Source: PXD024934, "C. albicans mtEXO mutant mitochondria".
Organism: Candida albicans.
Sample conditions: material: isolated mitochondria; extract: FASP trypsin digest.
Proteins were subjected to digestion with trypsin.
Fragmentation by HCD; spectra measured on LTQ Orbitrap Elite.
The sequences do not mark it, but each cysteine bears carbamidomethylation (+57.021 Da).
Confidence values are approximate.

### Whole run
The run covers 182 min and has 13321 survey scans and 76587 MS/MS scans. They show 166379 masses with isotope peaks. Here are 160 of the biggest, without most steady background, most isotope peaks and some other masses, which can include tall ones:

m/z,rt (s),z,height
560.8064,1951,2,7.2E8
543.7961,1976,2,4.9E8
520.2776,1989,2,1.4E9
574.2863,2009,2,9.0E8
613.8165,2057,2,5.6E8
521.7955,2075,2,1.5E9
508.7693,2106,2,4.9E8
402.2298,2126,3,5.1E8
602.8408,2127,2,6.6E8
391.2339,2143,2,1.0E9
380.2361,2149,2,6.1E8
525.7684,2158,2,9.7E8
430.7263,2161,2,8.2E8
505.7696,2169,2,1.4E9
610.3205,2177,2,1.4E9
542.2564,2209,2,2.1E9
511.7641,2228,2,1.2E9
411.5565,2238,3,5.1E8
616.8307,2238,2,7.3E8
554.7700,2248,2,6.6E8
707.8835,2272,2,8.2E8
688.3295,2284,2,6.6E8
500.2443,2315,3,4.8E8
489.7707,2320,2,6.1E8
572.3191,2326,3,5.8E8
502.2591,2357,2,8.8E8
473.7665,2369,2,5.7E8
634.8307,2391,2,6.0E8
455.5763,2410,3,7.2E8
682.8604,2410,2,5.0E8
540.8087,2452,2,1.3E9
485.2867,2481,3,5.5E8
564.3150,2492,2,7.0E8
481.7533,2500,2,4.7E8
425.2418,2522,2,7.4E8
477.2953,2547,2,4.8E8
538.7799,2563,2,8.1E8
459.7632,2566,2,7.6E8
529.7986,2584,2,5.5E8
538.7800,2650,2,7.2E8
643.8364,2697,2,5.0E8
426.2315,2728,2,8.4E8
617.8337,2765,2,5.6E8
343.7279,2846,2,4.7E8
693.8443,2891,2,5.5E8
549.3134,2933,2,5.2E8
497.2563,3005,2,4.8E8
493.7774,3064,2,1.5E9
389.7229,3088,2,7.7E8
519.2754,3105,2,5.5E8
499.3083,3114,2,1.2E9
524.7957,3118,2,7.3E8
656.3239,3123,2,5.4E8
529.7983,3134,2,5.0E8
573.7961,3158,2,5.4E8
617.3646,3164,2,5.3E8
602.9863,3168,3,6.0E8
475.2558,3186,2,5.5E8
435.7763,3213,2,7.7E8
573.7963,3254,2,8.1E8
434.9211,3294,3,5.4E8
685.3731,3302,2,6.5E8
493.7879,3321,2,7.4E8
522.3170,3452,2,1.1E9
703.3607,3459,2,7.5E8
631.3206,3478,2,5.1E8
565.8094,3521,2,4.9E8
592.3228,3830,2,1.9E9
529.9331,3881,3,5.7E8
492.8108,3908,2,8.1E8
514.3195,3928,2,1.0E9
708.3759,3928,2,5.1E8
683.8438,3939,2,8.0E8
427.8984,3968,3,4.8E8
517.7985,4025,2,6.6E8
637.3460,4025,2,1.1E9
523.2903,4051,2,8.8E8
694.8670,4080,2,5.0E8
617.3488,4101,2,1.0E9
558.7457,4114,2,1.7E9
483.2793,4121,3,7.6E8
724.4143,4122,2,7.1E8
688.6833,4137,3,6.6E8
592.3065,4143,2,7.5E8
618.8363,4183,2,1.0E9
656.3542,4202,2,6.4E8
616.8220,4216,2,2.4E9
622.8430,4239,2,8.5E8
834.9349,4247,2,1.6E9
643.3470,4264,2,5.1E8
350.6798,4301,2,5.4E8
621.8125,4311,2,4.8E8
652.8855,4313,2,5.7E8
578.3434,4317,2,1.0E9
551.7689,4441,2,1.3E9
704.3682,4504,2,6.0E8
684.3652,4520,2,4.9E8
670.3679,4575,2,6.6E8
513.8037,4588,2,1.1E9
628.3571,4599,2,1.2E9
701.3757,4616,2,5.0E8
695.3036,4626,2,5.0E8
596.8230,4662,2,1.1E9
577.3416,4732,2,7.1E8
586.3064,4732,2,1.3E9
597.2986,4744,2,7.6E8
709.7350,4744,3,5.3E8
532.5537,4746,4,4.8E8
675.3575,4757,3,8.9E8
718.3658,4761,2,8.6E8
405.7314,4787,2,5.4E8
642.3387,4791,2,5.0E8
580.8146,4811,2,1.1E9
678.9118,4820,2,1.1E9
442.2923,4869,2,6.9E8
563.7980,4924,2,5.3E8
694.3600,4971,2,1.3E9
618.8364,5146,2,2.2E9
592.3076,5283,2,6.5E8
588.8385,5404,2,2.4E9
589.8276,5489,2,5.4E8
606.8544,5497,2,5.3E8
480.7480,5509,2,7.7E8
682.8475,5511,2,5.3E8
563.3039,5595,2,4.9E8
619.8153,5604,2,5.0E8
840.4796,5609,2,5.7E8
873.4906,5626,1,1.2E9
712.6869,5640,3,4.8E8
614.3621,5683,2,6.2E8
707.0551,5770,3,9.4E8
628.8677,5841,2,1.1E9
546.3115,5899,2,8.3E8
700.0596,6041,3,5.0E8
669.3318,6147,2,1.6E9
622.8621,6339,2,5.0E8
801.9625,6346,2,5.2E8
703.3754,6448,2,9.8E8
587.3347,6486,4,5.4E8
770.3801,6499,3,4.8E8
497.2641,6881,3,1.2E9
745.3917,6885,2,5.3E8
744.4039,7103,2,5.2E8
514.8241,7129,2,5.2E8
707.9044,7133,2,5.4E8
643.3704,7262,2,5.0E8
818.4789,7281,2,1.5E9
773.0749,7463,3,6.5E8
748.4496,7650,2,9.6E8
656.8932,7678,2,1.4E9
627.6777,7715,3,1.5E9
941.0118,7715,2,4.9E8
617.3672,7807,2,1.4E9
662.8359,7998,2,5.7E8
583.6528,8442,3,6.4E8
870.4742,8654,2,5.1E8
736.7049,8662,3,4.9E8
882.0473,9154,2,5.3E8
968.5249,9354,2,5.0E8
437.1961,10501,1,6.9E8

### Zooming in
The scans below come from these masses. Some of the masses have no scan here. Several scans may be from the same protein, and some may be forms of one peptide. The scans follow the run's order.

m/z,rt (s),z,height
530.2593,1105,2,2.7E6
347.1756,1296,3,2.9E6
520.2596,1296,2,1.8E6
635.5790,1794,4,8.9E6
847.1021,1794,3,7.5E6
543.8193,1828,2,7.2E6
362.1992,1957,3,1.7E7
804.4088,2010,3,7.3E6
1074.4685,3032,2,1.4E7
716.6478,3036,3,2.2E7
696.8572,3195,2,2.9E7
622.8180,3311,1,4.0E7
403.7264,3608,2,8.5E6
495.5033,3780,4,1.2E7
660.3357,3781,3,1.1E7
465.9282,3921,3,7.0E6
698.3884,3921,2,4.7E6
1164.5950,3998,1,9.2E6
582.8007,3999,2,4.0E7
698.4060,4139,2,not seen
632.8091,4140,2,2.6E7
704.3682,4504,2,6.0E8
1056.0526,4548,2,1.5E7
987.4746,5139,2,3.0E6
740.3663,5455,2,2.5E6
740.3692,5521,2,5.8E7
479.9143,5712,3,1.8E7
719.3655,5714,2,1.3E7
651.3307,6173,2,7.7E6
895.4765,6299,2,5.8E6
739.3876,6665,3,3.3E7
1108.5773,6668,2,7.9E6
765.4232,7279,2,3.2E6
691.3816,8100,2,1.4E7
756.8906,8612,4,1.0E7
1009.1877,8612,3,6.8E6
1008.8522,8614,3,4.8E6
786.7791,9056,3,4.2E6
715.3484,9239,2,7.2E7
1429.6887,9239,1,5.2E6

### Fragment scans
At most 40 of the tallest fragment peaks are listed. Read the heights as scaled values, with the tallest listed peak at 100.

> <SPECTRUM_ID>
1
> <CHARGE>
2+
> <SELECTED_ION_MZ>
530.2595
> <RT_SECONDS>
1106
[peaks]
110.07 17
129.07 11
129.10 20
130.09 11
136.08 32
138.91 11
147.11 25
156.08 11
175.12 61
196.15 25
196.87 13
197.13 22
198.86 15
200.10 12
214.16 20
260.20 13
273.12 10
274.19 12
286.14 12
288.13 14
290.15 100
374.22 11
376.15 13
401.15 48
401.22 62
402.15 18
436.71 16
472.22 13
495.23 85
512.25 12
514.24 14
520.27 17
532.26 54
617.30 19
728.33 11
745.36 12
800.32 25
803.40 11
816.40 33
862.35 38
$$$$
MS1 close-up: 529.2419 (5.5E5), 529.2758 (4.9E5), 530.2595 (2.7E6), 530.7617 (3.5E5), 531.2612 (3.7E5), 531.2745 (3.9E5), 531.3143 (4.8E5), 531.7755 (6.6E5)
Interpretation: no reliable match

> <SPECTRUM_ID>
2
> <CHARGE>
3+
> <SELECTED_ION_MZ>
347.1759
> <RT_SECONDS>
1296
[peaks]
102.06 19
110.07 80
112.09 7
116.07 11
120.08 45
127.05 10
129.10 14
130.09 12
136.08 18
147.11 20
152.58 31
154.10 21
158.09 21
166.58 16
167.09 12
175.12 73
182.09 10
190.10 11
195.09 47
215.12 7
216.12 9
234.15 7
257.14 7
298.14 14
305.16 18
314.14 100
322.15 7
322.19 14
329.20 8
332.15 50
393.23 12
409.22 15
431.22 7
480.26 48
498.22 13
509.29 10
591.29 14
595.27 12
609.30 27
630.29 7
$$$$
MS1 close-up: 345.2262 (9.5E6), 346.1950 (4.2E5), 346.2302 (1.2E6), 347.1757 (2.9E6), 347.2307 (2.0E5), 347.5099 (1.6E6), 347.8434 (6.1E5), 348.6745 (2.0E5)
Interpretation: HGHVESAFR
How sure: secure
Fragment ions:
imm E 102.06
imm H 110.07
imm R-NH3 112.09
imm F 120.08
y1-NH3 158.09
b3²⁺ 166.58
a2 167.09
y1 175.12
b2 195.09
y2-NH3 305.16
b3-H2O 314.14
y2 322.19
b3 332.15
y3 393.23
b4 431.22
y4 480.26
y5-H2O 591.29
y5 609.30

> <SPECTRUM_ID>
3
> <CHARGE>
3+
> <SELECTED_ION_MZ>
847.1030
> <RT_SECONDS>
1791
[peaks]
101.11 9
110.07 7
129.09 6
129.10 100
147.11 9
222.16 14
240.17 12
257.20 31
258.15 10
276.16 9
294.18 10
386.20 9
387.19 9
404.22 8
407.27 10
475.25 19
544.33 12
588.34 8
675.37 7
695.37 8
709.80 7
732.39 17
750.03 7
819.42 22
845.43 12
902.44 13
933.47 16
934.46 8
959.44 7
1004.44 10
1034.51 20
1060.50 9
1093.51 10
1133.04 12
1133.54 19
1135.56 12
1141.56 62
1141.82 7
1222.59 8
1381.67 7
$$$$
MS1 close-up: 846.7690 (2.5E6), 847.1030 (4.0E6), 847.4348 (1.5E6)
Interpretation: KKPPVIHNEDGTSTTNSGSLAQEK at M+1
How sure: secure
Fragment ions:
a1 101.11
imm H 110.07
b2²⁺ 129.10
y1 147.11
b2-NH3 240.17
b2 257.20
y2-H2O 258.15
y2 276.16
internal PPV 294.18
y3-H2O 386.20
y3-NH3 387.19
y3 404.22
internal PPVI 407.27
y4 475.25
internal PPVIH 544.33
y5 588.34
y6 675.37
y7 732.39
y8 819.42
y9 933.47
y10 1034.51
y22-NH3²⁺ 1133.04
y22-NH3²⁺ iso1 1133.54
y11 1135.56
y22²⁺ 1141.56
y12 1222.59

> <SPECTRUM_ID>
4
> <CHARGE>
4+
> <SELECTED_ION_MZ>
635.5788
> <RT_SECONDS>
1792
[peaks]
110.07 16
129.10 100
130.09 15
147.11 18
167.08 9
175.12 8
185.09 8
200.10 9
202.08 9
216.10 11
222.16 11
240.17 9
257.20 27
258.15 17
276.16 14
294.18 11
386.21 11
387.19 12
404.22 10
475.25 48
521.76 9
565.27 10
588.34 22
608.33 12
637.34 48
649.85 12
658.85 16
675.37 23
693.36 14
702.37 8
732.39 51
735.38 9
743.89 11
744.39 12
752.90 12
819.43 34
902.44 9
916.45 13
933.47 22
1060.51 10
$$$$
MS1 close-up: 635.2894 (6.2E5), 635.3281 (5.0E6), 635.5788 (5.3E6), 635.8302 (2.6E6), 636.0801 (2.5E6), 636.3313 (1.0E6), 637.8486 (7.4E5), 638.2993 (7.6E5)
Interpretation: KKPPVIHNEDGTSTTNSGSLAQEK at M+1
How sure: secure
Fragment ions:
imm H 110.07
b2²⁺ 129.10
y1-NH3 130.09
y1 147.11
internal AQ 200.10
internal NS 202.08
internal TN 216.10
b2-NH3 240.17
b2 257.20
y2-H2O 258.15
y2 276.16
internal PPV 294.18
y3-H2O 386.21
y3-NH3 387.19
y3 404.22
y4 475.25
y5 588.34
b11²⁺ 608.33
b12-H2O²⁺ 649.85
b12²⁺ 658.85
y6 675.37
b13-H2O²⁺ 693.36
b13²⁺ 702.37
y7 732.39
b14-H2O²⁺ 743.89
b14-NH3²⁺ 744.39
b14²⁺ 752.90
y8 819.43
y9-NH3 916.45
y9 933.47

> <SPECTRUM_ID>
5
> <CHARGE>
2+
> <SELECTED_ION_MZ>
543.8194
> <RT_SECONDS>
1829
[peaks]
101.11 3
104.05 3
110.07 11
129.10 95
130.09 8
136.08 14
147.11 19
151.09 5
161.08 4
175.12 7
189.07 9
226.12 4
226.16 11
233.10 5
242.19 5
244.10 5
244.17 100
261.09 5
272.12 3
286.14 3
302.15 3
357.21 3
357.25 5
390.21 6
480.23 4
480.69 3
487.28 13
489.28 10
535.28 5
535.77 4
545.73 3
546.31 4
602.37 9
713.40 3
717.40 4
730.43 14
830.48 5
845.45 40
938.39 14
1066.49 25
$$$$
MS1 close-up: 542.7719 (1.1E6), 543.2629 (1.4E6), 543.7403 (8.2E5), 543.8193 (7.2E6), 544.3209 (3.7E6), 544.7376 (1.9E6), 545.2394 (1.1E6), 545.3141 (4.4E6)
Interpretation: LKDQIVNTR
How sure: secure
Fragment ions:
imm K 101.11
y1 175.12
b2 242.19
b3 357.21
y3 390.21
y8²⁺ 487.28
y4 489.28
y5 602.37
y6-NH3 713.40
y6 730.43
y7 845.45

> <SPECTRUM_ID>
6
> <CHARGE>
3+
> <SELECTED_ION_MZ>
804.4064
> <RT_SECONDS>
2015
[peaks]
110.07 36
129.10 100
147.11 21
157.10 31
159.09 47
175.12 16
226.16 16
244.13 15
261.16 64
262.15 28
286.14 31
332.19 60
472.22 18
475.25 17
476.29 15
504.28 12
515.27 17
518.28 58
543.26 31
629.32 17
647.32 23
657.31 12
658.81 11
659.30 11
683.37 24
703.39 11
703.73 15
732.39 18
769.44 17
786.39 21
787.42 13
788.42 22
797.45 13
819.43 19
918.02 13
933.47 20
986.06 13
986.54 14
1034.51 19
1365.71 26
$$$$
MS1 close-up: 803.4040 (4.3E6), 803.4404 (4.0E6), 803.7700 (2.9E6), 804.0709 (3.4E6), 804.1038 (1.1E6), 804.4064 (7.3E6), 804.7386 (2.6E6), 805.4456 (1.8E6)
Interpretation: KPPVIHNEDGTSTTNSGSLAQEK at M+1
How sure: probable
Fragment ions:
imm H 110.07
y1-H2O 129.10
y1 147.11
b2 226.16
y4 475.25
b12-H2O²⁺ 629.32
y7 732.39
b7-NH3 769.44
y8 819.43
y9 933.47
y10 1034.51

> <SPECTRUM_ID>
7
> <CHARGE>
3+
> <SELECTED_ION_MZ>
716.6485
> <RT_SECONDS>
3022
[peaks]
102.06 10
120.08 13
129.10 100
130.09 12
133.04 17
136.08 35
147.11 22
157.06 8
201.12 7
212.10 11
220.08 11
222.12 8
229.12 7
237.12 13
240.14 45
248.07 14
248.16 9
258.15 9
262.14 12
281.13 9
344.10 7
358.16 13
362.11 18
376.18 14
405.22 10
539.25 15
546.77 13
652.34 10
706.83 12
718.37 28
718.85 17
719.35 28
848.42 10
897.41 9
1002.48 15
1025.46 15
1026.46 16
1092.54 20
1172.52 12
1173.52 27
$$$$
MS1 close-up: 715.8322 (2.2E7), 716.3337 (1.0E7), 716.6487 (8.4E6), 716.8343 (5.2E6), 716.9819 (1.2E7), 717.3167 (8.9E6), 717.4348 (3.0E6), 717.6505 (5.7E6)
Interpretation: CSNVTYSDEPFTDDKNQK
How sure: probable
Fragment ions:
imm E 102.06
imm F 120.08
y1-H2O 129.10
y1-NH3 130.09
a1 133.04
imm Y 136.08
y1 147.11
a2 220.08
b2 248.07
y2-NH3 258.15
b3-H2O 344.10
b3 362.11
y9²⁺ 546.77
y7 848.42
y9 1092.54
Likely also present: EKFEEDIYNDK, charge 2, m/z 715.33; its peaks: y2 262.14, y3 376.18, b3 405.22, y4 539.25, y5 652.34, y9 1172.52

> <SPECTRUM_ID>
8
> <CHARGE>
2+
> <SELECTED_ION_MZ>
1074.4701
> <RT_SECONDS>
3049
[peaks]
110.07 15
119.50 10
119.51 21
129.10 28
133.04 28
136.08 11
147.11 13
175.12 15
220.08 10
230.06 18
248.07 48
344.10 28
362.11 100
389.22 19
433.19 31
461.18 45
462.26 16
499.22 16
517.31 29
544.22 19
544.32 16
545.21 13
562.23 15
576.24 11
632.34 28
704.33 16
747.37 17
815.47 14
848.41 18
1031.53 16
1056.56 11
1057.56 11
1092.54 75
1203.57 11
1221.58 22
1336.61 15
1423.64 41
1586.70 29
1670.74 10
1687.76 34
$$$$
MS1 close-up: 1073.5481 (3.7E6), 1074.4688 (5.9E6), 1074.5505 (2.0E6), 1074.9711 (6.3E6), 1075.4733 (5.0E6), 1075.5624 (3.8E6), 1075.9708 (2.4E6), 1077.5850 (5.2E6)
The same neutral mass as scan 7, in a different charge state and at about the same time. Shared peaks include scan 7's b2, b3, y1, y7 and y9.
Interpretation: CSNVTYSDEPFTDDKNQK
How sure: secure
Fragment ions:
y1-H2O 129.10
a1 133.04
imm Y 136.08
y1 147.11
a2 220.08
b2-H2O 230.06
b2 248.07
b3-H2O 344.10
b3 362.11
y3 389.22
a4 433.19
b4 461.18
y4 517.31
b5-H2O 544.22
b5-NH3 545.21
b5 562.23
y5 632.34
internal PFTDDK 704.33
y6 747.37
y7 848.41
y9 1092.54
y10-H2O 1203.57
y10 1221.58
y11 1336.61
y12 1423.64
y13 1586.70
y14-NH3 1670.74
y14 1687.76

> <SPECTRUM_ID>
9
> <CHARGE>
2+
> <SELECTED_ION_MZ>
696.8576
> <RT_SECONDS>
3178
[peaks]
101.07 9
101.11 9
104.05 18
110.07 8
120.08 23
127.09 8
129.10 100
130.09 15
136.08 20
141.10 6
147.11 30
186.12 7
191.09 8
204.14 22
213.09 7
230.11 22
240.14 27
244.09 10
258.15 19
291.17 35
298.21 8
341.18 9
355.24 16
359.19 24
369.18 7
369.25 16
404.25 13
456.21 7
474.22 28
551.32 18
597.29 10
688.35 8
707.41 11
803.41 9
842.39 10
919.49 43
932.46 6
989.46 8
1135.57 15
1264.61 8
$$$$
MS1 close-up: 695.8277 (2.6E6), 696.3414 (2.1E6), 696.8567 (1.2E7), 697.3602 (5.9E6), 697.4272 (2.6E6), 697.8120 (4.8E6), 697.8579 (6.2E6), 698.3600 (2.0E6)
Interpretation: KETDPDGVFLSGK
How sure: secure
Fragment ions:
a1 101.11
imm F 120.08
y1-H2O 129.10
y1-NH3 130.09
y1 147.11
y2-H2O 186.12
y2 204.14
internal DP 213.09
b2-H2O 240.14
b2 258.15
y3 291.17
b3-H2O 341.18
b3 359.19
internal PDGV 369.18
y4 404.25
b4-H2O 456.21
b4 474.22
y5 551.32
p-NH3²⁺ 688.35
y7 707.41
b8 842.39
y9 919.49
b9 989.46
y11 1135.57
y12 1264.61

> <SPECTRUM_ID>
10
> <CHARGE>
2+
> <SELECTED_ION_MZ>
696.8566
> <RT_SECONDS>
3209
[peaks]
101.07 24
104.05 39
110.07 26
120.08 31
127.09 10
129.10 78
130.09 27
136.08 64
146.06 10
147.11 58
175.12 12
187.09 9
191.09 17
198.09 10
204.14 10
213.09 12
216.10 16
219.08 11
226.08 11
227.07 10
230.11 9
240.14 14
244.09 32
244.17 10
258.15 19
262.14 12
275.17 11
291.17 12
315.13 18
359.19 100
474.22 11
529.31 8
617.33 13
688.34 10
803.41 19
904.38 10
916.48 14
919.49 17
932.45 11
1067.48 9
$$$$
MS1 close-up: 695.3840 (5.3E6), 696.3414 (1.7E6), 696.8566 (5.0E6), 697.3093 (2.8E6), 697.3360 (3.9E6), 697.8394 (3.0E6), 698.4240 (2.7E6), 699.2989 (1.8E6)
Same precursor as scan 9. Shared peaks include that scan's b2, b3, b4, y1, y2, y3 and y9.
Interpretation: KETDPDGVFLSGK
How sure: secure
Fragment ions:
imm F 120.08
y1-H2O 129.10
y1-NH3 130.09
y1 147.11
y2 204.14
b2-H2O 240.14
b2 258.15
y3 291.17
b3 359.19
b4 474.22
y9 919.49

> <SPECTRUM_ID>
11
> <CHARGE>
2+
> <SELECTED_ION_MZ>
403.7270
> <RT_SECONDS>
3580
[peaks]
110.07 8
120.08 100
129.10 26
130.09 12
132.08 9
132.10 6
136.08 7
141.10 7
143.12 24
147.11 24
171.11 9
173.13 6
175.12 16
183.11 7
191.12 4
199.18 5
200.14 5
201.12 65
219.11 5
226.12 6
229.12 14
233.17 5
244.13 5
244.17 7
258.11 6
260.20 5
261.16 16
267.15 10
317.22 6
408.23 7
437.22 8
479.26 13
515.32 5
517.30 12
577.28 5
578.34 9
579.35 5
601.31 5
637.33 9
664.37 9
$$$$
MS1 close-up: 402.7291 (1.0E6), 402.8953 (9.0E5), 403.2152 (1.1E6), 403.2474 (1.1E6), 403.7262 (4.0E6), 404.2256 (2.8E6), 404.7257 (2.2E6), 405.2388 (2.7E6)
Interpretation: DLVAFNK
How sure: secure
Fragment ions:
imm F 120.08
y1-H2O 129.10
y1-NH3 130.09
internal VA-CO 143.12
y1 147.11
internal VA 171.11
internal AF-CO 191.12
a2 201.12
internal AF 219.11
b2 229.12
y2-NH3 244.13
y2 261.16
y3 408.23
y4 479.26

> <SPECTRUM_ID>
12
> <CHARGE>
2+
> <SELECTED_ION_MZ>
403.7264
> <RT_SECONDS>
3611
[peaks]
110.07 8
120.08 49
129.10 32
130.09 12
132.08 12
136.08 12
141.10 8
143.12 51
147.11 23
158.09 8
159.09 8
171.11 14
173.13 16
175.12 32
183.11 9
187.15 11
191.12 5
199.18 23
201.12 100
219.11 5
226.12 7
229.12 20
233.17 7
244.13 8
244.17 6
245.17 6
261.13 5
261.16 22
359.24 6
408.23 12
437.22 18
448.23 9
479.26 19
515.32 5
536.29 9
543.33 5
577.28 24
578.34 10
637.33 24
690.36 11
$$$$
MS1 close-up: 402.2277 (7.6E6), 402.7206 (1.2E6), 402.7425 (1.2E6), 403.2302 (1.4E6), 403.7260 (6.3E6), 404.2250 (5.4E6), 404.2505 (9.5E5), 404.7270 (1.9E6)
Same precursor as scan 11. Recurring here: scan 11's b2, y1, y2, y3 and y4.
Interpretation: DLVAFNK
How sure: secure
Fragment ions:
imm F 120.08
y1-H2O 129.10
y1-NH3 130.09
internal VA-CO 143.12
y1 147.11
internal VA 171.11
internal AF-CO 191.12
a2 201.12
internal AF 219.11
b2 229.12
y2-NH3 244.13
y2 261.16
y3 408.23
y4 479.26
y5 578.34

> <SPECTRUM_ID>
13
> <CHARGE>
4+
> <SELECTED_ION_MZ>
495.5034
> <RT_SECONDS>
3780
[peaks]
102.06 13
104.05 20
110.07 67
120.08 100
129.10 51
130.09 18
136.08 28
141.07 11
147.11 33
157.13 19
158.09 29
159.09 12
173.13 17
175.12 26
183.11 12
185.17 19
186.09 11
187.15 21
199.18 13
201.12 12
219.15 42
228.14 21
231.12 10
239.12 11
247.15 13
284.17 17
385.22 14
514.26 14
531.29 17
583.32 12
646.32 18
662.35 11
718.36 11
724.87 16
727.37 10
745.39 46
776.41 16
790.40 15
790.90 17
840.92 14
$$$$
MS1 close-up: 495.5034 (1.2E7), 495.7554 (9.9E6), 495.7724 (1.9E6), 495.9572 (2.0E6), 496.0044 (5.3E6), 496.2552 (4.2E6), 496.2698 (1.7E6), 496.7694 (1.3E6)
Interpretation: INATMYRPFGTNVETHK
How sure: secure
Fragment ions:
imm E 102.06
imm M 104.05
imm H 110.07
imm F 120.08
y1-H2O 129.10
y1-NH3 130.09
imm Y 136.08
y1 147.11
internal NA-CO 158.09
internal NA 186.09
b2 228.14
internal TH 239.12
y2 284.17
y3 385.22
y4 514.26
y12²⁺ 724.87
y13²⁺ 790.40
y13²⁺ iso1 790.90
y14²⁺ 840.92

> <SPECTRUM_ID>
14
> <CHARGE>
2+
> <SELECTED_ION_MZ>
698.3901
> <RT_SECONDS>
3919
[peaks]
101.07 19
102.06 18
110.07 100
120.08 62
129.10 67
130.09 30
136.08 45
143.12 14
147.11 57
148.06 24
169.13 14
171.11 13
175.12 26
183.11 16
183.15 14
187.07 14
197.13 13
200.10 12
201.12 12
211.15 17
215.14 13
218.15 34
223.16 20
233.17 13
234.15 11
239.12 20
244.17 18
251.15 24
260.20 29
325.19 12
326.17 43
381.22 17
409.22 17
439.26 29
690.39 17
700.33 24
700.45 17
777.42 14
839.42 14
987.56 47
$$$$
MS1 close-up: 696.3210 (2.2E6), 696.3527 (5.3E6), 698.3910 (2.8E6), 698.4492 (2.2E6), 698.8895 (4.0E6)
Interpretation: AVTHPISPIFDAK
How sure: secure
Fragment ions:
imm H 110.07
imm F 120.08
y1-H2O 129.10
y1-NH3 130.09
a2 143.12
y1 147.11
b2 171.11
internal PI-CO 183.15
internal DA 187.07
y2-NH3 201.12
internal PI 211.15
y2 218.15
internal TH 239.12
a3 244.17
a4 381.22
b4 409.22
y6 690.39
y7 777.42
y9 987.56

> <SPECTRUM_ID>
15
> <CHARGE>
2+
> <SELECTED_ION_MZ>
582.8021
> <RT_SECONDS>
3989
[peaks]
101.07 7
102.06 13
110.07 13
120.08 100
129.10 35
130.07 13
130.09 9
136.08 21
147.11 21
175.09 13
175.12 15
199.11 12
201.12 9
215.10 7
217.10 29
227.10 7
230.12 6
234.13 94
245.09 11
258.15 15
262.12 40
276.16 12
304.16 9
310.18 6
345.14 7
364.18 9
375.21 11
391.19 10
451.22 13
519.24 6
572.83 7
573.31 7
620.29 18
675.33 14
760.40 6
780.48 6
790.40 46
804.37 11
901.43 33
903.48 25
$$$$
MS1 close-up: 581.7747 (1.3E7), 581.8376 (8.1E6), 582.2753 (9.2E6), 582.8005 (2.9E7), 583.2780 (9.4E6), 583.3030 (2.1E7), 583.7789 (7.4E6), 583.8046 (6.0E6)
Interpretation: NFIGLTQDEK
How sure: secure
Fragment ions:
imm Q 101.07
imm E 102.06
imm F 120.08
y1-H2O 129.10
y1-NH3 130.09
y1 147.11
internal TQ 230.12
a2 234.13
b2-NH3 245.09
y2-H2O 258.15
b2 262.12
y2 276.16
internal TQD 345.14
b3 375.21
y3 391.19
y4 519.24
y5 620.29
y7 790.40
y8 903.48

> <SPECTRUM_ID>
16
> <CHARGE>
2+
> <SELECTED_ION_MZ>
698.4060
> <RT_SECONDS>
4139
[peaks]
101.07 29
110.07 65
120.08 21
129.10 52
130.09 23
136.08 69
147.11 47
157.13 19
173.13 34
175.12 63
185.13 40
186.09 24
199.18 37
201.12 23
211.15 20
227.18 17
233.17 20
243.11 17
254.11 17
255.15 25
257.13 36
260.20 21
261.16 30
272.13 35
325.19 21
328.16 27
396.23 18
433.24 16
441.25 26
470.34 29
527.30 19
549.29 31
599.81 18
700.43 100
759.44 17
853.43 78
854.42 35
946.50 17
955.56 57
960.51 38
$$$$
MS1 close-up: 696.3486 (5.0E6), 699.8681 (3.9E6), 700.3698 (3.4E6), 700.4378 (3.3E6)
Interpretation: IAANAPVAAALGQTK
How sure: probable
Fragment ions:
imm Q 101.07
y1-H2O 129.10
y1-NH3 130.09
y1 147.11
a2 157.13
b2 185.13
y4 433.24
b5 441.25
y8 759.44
y10 955.56

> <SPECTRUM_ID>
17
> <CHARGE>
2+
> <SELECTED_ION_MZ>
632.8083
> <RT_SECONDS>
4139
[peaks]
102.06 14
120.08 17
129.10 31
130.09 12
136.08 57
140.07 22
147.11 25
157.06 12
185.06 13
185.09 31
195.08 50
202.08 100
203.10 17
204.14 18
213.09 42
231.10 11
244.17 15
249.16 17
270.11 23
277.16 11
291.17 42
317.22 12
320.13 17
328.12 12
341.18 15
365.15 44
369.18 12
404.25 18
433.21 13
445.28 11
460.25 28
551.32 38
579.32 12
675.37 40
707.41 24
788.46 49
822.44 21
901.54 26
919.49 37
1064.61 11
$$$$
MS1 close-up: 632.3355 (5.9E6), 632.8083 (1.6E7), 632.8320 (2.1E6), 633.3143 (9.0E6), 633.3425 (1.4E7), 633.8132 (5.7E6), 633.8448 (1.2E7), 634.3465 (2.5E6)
Relative to scan 10, this peptide measures about 128.10 Da lighter. Shared peaks include that scan's y1, y2, y3 and y9. Shifted by that mass: that scan's b3 to 231.10 (b2 here).
Interpretation: ETDPDGVFLSGK
How sure: secure
Fragment ions:
a1 102.06
imm F 120.08
y1-H2O 129.10
y1-NH3 130.09
y1 147.11
a2 203.10
y2 204.14
b2-H2O 213.09
b2 231.10
internal PDG 270.11
y3 291.17
b3-H2O 328.12
internal PDGV 369.18
y4 404.25
y9²⁺ 460.25
y5 551.32
y7 707.41
y8 822.44
y9 919.49
Likely also present: SNYLITEQGIK, charge 2, m/z 633.34; its peaks: b2 202.08, y3 317.22, b3 365.15, y4 445.28, y6 675.37, y7 788.46, y8 901.54, y9 1064.61

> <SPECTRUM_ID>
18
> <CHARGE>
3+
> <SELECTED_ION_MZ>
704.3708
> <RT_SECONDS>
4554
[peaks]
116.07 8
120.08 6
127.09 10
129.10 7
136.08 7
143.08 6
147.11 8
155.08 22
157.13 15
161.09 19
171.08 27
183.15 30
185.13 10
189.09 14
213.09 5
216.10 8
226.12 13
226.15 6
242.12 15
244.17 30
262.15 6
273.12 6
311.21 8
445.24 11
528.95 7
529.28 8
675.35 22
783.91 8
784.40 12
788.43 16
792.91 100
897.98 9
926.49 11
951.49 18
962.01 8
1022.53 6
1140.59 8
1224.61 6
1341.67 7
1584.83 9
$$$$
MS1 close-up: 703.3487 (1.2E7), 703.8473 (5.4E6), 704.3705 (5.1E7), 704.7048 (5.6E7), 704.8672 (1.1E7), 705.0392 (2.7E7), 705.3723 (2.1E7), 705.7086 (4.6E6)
Interpretation: TSAGPIPGNNLRPYLDNSPK
How sure: probable
Fragment ions:
internal GP-CO 127.09
y1-H2O 129.10
imm Y 136.08
y1 147.11
internal GP 155.08
a2 161.09
b2-H2O 171.08
b2 189.09
internal SAG 216.10
internal AGP 226.12
y2-H2O 226.15
b3-H2O 242.12
y2 244.17
y4 445.24
y14-H2O²⁺ 783.91
y14-NH3²⁺ 784.40
y14²⁺ 792.91
y16²⁺ 897.98
y17²⁺ 926.49
y18²⁺ 962.01
b11 1022.53
y14 1584.83

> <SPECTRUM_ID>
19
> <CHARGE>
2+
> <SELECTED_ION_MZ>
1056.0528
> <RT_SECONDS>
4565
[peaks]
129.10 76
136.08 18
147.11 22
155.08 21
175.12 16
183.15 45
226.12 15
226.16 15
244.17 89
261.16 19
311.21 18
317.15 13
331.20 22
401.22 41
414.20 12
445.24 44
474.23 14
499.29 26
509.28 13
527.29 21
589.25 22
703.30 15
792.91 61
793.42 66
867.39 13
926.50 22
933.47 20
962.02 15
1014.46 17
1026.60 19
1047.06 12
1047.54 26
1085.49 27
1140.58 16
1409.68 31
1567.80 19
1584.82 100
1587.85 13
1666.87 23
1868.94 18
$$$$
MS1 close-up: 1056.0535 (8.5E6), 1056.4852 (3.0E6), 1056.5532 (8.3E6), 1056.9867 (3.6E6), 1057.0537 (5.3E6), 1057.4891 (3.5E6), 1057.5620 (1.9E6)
Same neutral mass as scan 18, in a different charge state and at about the same time. Shared peaks include that scan's y1, y2, y4, y14, y14²⁺, y17²⁺ and y18²⁺.
Interpretation: TSAGPIPGNNLRPYLDNSPK
How sure: secure
Fragment ions:
y1-H2O 129.10
imm Y 136.08
y1 147.11
internal GP 155.08
internal AGP 226.12
y2-H2O 226.16
y2 244.17
b4 317.15
y3 331.20
b5 414.20
y4 445.24
a6 499.29
b6-H2O 509.28
b6 527.29
y14²⁺ 792.91
y14²⁺ iso1 793.42
y17²⁺ 926.50
y8 933.47
y18²⁺ 962.02
p-H2O²⁺ 1047.06
p-NH3²⁺ 1047.54
y14-NH3 1567.80
y14 1584.82
b16 1666.87
Likely also present: DTKEDNPNIAFEFNSENK, charge 2, m/z 1056.49; its peaks: y2 261.16, b5 589.25, b6 703.30, y7 867.39, y8 1014.46, y9 1085.49, y12 1409.68

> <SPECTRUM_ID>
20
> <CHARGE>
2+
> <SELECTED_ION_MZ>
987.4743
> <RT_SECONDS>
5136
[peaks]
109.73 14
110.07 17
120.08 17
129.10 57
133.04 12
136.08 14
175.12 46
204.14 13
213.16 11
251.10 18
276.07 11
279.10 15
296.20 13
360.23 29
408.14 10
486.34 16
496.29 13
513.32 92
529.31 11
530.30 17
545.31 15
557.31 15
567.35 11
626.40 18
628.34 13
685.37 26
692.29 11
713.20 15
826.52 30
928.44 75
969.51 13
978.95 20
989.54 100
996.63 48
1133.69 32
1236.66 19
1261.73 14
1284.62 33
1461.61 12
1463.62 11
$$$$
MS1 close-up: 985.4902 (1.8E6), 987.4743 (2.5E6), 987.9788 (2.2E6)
Interpretation: DCCNYQHGISIIPIQR
How sure: secure
Fragment ions:
imm H 110.07
imm C(cam) 133.04
imm Y 136.08
y1 175.12
b2 276.07
y4-NH3 496.29
y4 513.32
y10²⁺ 567.35
y5 626.40
b5 713.20
y7 826.52
p-NH3²⁺ 978.95
y9 996.63
y10 1133.69
y11 1261.73
b12 1461.61

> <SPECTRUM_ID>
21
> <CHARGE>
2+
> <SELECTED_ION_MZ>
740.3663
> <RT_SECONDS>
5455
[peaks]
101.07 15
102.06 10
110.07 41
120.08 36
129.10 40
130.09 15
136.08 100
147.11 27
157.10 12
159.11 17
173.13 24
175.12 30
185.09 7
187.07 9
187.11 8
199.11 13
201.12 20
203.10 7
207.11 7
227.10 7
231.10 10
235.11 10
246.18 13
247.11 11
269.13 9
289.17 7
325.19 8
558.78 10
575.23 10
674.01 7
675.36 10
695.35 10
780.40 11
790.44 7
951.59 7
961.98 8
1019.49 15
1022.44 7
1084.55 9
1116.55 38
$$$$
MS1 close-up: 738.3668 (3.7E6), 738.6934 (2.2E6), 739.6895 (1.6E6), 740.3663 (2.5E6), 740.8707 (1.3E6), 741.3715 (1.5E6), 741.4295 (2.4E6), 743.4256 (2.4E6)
Interpretation: SLYPSQEWLSNR
How sure: secure
Fragment ions:
imm Q 101.07
imm E 102.06
imm Y 136.08
a2 173.13
y1 175.12
b2 201.12
y2 289.17
y9²⁺ 558.78
y5 675.36
y8 1019.49
y9 1116.55

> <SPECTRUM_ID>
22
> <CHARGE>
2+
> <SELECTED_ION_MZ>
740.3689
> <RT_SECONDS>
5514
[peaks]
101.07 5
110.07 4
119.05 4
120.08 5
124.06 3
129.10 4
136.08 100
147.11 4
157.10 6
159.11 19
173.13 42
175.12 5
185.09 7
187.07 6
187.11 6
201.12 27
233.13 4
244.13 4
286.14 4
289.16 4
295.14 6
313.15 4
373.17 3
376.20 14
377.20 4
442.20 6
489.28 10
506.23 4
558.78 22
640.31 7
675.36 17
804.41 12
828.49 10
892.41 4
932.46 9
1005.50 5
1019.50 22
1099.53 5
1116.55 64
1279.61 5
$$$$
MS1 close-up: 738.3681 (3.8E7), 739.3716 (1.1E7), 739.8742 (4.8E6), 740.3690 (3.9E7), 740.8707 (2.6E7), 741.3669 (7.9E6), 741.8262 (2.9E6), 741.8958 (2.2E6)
The same precursor as scan 21. The peaks in common include scan 21's b2, y1, y2, y5, y8, y9 and y9²⁺.
Interpretation: SLYPSQEWLSNR
How sure: secure
Fragment ions:
imm Q 101.07
imm Y 136.08
internal PS-CO 157.10
a2 173.13
y1 175.12
internal PS 185.09
b2 201.12
y2 289.16
internal PSQ-H2O 295.14
internal PSQ 313.15
y3 376.20
internal PSQE 442.20
y4 489.28
y9²⁺ 558.78
y10²⁺ 640.31
y5 675.36
y6 804.41
y7 932.46
y8 1019.50
y9-NH3 1099.53
y9 1116.55
y10 1279.61

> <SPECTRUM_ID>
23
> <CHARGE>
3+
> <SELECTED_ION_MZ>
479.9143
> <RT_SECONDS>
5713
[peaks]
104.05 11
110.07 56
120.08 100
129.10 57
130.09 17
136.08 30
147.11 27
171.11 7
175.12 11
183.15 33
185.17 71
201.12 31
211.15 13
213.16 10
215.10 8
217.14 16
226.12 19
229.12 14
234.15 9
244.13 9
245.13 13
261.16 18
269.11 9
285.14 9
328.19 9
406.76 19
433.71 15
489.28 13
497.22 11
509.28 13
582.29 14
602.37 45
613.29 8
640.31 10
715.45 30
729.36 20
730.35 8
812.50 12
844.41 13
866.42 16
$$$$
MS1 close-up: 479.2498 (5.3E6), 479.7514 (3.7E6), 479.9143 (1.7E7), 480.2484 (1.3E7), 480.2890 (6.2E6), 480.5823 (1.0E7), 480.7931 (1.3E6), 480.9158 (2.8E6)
Interpretation: LVDLMHFGTYNK
How sure: secure
Fragment ions:
imm M 104.05
imm H 110.07
imm F 120.08
y1-H2O 129.10
y1-NH3 130.09
imm Y 136.08
y1 147.11
a2 185.17
internal DL-CO 201.12
b2 213.16
internal VD 215.10
internal DL 229.12
y2-NH3 244.13
y2 261.16
internal MH 269.11
internal HF 285.14
b3 328.19
y7²⁺ 433.71
internal DLMH 497.22
y5 582.29
y10²⁺ 613.29
y6 729.36
y7 866.42
Likely also present: FPILNSLR, charge 2, m/z 480.29; its peaks: y1 175.12, b2 245.13, y4 489.28, y5 602.37, y6 715.45, y7 812.50

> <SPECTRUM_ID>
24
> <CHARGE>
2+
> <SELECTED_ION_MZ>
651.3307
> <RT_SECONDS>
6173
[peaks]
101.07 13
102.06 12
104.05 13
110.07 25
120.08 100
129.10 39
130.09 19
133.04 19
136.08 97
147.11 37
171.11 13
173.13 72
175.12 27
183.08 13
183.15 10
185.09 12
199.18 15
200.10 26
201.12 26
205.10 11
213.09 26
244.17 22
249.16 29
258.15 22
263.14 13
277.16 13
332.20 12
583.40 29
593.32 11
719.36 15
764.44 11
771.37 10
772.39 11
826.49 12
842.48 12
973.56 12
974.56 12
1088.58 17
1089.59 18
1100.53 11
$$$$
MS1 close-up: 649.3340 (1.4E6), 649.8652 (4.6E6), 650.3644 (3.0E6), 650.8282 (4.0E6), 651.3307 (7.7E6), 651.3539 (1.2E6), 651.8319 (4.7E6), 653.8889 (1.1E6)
Interpretation: AQFALANFYEK
How sure: favoured
Lower-ranked matches: SLGAEAYVDFTK at M+1, outside chance
More than one peptide fits the precursor and some of the fragments.
Fragment ions, taking the likeliest candidate:
imm Q 101.07
imm E 102.06
imm F 120.08
y1-H2O 129.10
y1-NH3 130.09
imm Y 136.08
y1 147.11
b2-NH3 183.08
b2 200.10
y2-H2O 258.15
internal FAL 332.20
y6 771.37

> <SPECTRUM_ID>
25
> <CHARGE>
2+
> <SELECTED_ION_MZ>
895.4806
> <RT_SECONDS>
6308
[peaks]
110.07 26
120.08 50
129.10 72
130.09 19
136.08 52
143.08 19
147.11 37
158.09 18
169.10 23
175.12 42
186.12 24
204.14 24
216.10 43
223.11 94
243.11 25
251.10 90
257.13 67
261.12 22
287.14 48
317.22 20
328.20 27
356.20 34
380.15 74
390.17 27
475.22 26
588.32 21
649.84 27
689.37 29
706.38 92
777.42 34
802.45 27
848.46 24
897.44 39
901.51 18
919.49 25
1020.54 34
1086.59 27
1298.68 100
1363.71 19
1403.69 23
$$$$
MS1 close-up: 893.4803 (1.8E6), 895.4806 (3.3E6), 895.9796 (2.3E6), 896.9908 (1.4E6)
Interpretation: AANVATELTAAAPYELGK
How sure: probable
Fragment ions:
y1-H2O 129.10
y1-NH3 130.09
imm Y 136.08
b2 143.08
y1 147.11
y2-H2O 186.12
y2 204.14
b3 257.13
y3 317.22
a4 328.20
b4 356.20
internal PYE 390.17
y6 706.38
y7 777.42
y8 848.46
y9 919.49
y10 1020.54
y13 1363.71

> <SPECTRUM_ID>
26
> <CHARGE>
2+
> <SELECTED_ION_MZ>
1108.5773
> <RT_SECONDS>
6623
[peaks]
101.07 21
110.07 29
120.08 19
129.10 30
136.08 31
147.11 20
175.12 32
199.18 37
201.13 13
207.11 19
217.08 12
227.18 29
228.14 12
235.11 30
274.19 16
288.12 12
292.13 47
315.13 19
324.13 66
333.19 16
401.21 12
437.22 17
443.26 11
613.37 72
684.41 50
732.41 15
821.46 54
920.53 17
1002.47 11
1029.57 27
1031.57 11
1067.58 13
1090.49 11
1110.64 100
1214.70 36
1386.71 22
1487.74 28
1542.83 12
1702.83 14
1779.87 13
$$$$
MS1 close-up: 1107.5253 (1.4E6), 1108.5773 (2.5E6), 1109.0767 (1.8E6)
Interpretation: IITDASQTGDFFVHAPIEVR
How sure: secure
Fragment ions:
imm Q 101.07
imm H 110.07
imm F 120.08
y1 175.12
a2 199.18
internal TD 217.08
b2 227.18
y2 274.19
internal TDA 288.12
b4 443.26
y5 613.37
y6 684.41
y7 821.46
y8 920.53
b10 1002.47
y9 1067.58
y12 1386.71
y13 1487.74
y15 1702.83

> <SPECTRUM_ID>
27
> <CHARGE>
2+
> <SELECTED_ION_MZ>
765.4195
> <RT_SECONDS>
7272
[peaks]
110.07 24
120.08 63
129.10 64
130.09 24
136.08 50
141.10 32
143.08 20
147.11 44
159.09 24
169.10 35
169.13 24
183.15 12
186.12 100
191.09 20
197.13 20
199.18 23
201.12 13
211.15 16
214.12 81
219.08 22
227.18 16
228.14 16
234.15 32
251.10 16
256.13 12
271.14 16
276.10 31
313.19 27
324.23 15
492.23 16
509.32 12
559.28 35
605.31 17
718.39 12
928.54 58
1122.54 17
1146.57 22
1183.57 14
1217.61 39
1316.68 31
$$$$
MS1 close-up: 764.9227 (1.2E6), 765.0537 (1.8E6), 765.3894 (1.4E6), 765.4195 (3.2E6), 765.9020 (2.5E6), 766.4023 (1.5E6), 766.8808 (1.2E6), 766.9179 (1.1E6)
Interpretation: SMGVNLPIILCANK
How sure: secure
Fragment ions:
y1-H2O 129.10
y1-NH3 130.09
y1 147.11
a2 191.09
b2 219.08
internal GVN 271.14
b3 276.10
internal LPI 324.23
y4 492.23
y5 605.31
y8 928.54

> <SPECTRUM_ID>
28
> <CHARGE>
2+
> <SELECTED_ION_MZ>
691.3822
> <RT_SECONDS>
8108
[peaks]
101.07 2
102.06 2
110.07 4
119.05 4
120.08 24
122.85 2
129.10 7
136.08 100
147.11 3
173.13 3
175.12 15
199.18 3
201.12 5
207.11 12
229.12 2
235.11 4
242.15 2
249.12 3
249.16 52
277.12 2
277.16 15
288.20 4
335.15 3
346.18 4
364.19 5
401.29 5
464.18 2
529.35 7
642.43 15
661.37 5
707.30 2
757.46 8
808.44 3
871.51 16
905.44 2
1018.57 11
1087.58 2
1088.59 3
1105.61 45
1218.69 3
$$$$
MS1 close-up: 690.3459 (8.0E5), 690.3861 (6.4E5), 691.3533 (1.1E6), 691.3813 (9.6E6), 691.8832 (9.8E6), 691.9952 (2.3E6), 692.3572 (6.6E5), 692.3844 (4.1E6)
Interpretation: YLSFNDLQLLR
How sure: secure
Fragment ions:
imm Q 101.07
imm F 120.08
imm Y 136.08
internal LS-CO 173.13
y1 175.12
internal LS 201.12
internal SF-CO 207.11
internal DL 229.12
internal SF 235.11
internal LQ 242.15
a2 249.16
b2 277.16
y2 288.20
b3-H2O 346.18
b3 364.19
y3 401.29
internal SFND 464.18
y4 529.35
y5 642.43
y6 757.46
y7 871.51
y8 1018.57
y9-NH3 1088.59
y9 1105.61
y10 1218.69

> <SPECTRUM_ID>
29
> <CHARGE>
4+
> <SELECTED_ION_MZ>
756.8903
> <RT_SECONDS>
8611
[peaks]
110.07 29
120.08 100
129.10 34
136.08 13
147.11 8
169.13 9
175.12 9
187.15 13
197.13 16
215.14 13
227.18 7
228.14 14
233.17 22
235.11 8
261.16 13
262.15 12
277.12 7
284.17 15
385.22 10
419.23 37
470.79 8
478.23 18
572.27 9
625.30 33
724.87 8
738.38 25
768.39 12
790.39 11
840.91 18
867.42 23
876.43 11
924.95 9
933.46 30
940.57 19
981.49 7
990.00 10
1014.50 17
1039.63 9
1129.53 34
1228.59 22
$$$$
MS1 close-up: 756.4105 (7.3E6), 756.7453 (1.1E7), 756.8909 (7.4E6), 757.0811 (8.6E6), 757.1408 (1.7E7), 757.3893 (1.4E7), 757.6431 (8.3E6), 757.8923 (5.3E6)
Compared with scan 13, this peptide measures about 1045.55 Da heavier. Recurring here: scan 13's y1, y2, y3, y12²⁺, y13²⁺ and y14²⁺.
Interpretation: ITNDQLTLFINATMYRPFGTNVETHK
How sure: probable
Fragment ions:
imm H 110.07
imm F 120.08
y1-H2O 129.10
imm Y 136.08
y1 147.11
a2 187.15
b2-H2O 197.13
b2 215.14
internal IN 228.14
internal LF-CO 233.17
internal LF 261.16
y2 284.17
y3 385.22
b5 572.27
y12²⁺ 724.87
b7-H2O 768.39
y13²⁺ 790.39
y14²⁺ 840.91
y15²⁺ 876.43
y16-NH3²⁺ 924.95
y16²⁺ 933.46
y17-NH3²⁺ 981.49
y17²⁺ 990.00
y9-H2O 1014.50

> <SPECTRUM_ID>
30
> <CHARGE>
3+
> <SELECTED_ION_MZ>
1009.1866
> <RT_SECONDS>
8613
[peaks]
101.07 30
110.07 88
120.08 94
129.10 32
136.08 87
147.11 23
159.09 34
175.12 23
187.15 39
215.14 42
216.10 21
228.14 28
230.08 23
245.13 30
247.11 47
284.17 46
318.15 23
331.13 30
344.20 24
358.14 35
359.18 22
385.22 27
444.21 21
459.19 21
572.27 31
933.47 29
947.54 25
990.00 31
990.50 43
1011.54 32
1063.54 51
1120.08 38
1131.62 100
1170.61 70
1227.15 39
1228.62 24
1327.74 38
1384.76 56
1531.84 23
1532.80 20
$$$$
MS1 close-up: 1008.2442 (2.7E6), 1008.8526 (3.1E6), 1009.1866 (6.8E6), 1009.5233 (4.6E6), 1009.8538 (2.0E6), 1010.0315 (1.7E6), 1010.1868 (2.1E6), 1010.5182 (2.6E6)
Interpretation: ITNDQLTLFINATMYRPFGTNVETHK at M+1
How sure: probable
Fragment ions:
imm Q 101.07
imm H 110.07
imm F 120.08
y1-H2O 129.10
imm Y 136.08
y1 147.11
a2 187.15
b2 215.14
internal TN 216.10
internal IN 228.14
internal ND 230.08
internal PF 245.13
y2 284.17
internal TND 331.13
internal NDQ 358.14
y3 385.22
b4 444.21
internal TNDQ 459.19
b5 572.27
y16²⁺ 933.47
y17²⁺ 990.00
y17²⁺ iso1 990.50
y18²⁺ 1063.54
y19²⁺ 1120.08
y20²⁺ 1170.61
y21²⁺ 1227.15

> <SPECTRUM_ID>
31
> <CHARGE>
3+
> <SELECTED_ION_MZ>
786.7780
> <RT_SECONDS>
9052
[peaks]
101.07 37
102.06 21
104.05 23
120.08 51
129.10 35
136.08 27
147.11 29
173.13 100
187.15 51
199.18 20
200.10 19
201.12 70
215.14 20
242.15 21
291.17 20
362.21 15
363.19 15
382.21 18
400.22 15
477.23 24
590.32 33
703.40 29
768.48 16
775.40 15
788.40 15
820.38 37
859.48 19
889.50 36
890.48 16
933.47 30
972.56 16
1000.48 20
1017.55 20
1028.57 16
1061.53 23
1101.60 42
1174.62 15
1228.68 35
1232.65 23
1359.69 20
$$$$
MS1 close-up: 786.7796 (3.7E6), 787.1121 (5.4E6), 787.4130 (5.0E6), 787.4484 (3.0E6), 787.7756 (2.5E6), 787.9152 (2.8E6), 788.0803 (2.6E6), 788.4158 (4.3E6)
Interpretation: SLAQVLRPYAEIQSVILNSEK
How sure: secure
Fragment ions:
imm Q 101.07
imm E 102.06
y1-H2O 129.10
imm Y 136.08
y1 147.11
a2 173.13
internal AQ 200.10
b2 201.12
internal IQ 242.15
y3 363.19
b4-H2O 382.21
b4 400.22
y4 477.23
y5 590.32
y6 703.40
b7 768.48
y8 889.50
y9 1017.55
b11 1228.68

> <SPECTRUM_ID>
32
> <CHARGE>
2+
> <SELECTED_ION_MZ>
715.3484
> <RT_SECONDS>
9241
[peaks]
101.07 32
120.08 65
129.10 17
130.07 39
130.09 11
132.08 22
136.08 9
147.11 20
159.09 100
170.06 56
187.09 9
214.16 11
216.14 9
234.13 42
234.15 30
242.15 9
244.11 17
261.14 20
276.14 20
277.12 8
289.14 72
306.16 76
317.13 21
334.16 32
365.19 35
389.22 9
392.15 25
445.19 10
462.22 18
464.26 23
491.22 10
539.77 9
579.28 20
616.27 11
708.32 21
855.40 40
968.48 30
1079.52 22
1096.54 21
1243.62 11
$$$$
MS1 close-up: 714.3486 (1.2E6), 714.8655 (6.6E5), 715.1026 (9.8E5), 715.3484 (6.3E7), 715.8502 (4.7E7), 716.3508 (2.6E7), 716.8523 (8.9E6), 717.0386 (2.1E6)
Interpretation: WFQLFEDVMSK
How sure: secure
Fragment ions:
imm Q 101.07
imm F 120.08
y1-H2O 129.10
y1-NH3 130.09
y1 147.11
imm W 159.09
internal QL-CO 214.16
y2-H2O 216.14
y2 234.15
internal QL 242.15
internal FQ 276.14
a2 306.16
b2 334.16
y3 365.19
internal FQL 389.22
internal FED 392.15
b3-NH3 445.19
b3 462.22
y4 464.26
internal FEDV 491.22
y9-H2O²⁺ 539.77
y5 579.28
y6 708.32
y7 855.40
y8 968.48
y9-NH3 1079.52
y9 1096.54
y10 1243.62

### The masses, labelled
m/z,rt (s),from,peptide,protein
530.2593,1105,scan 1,unlabelled,-
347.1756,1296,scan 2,HGHVESAFR,CHS4
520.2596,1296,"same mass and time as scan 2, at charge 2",HGHVESAFR,CHS4
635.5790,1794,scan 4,KKPPVIHNEDGTSTTNSGSLAQEK at M+1,CHS4
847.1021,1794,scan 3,KKPPVIHNEDGTSTTNSGSLAQEK at M+1,CHS4
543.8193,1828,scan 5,LKDQIVNTR,ERG27
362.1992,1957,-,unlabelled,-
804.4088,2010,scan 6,KPPVIHNEDGTSTTNSGSLAQEK at M+1,CHS4
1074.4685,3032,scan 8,CSNVTYSDEPFTDDKNQK,ALO1
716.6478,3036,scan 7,CSNVTYSDEPFTDDKNQK,ALO1
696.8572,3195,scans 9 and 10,KETDPDGVFLSGK,ALO1
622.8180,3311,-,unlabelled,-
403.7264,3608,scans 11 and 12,DLVAFNK,ALO1
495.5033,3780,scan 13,INATMYRPFGTNVETHK,ALO1
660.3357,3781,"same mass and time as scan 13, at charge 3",INATMYRPFGTNVETHK,ALO1
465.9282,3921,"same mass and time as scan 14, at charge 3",AVTHPISPIFDAK,GEM1
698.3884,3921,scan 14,AVTHPISPIFDAK,GEM1
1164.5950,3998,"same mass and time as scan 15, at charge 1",NFIGLTQDEK,ALO1
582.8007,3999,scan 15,NFIGLTQDEK,ALO1
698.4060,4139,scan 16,IAANAPVAAALGQTK,ERG27
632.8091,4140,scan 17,ETDPDGVFLSGK,ALO1
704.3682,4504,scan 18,TSAGPIPGNNLRPYLDNSPK,ALO1
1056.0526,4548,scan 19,TSAGPIPGNNLRPYLDNSPK,ALO1
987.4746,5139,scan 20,DCCNYQHGISIIPIQR,Nrd1 complex RNA-binding subunit (A0A1D8PN05)
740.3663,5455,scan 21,SLYPSQEWLSNR,ALO1
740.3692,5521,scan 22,SLYPSQEWLSNR,ALO1
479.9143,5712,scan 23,LVDLMHFGTYNK,ERG27
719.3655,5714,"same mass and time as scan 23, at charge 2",LVDLMHFGTYNK,ERG27
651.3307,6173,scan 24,AQFALANFYEK (uncertain),"CHS4, if the peptide is right"
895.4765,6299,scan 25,AANVATELTAAAPYELGK,CHS4
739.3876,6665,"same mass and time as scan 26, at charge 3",IITDASQTGDFFVHAPIEVR,ALO1
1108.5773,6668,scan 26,IITDASQTGDFFVHAPIEVR,ALO1
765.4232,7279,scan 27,SMGVNLPIILCANK,GEM1
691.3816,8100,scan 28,YLSFNDLQLLR,ERG27
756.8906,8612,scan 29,ITNDQLTLFINATMYRPFGTNVETHK,ALO1
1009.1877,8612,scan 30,ITNDQLTLFINATMYRPFGTNVETHK at M+1,ALO1
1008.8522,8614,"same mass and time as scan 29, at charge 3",ITNDQLTLFINATMYRPFGTNVETHK,ALO1
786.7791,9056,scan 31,SLAQVLRPYAEIQSVILNSEK,Nrd1 complex RNA-binding subunit (A0A1D8PN05)
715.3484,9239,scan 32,WFQLFEDVMSK,ALO1
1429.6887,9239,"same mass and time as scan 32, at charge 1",WFQLFEDVMSK,ALO1

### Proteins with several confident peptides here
- Scans 2, 3, 4, 6 and 25: 4 peptides of Chs4p (CHS4, A0A1D8PK97). These scans cover residues 471-479, 545-562 and 723-746 of its 751 residues. Scan 24 may belong here too.
- Scans 5, 16, 23 and 28: 4 peptides of 3-keto-steroid reductase ERG27 (ERG27, Q5A888). These scans cover residues 190-200, 211-222, 277-291 and 336-344 of its 346 residues.
- Scans 7, 8, 9, 10, 11, 12, 13, 15, 17, 18, 19, 21, 22, 26, 29, 30 and 32: 11 peptides of D-arabinono-1,4-lactone oxidase (ALO1, O93852). These scans cover residues 355-404, 407-426, 435-471, 481-490, 525-531 and 534-546 of its 557 residues.
- Scans 14 and 27: 2 peptides of Mitochondrial Rho GTPase 1 (GEM1, Q5ABR2). These scans cover residues 155-168 and 221-233 of its 716 residues.
- Scans 20 and 31: 2 peptides of Nrd1 complex RNA-binding subunit (CAALFM_C500790CA, A0A1D8PN05). These scans cover residues 448-468 and 508-523 of its 698 residues.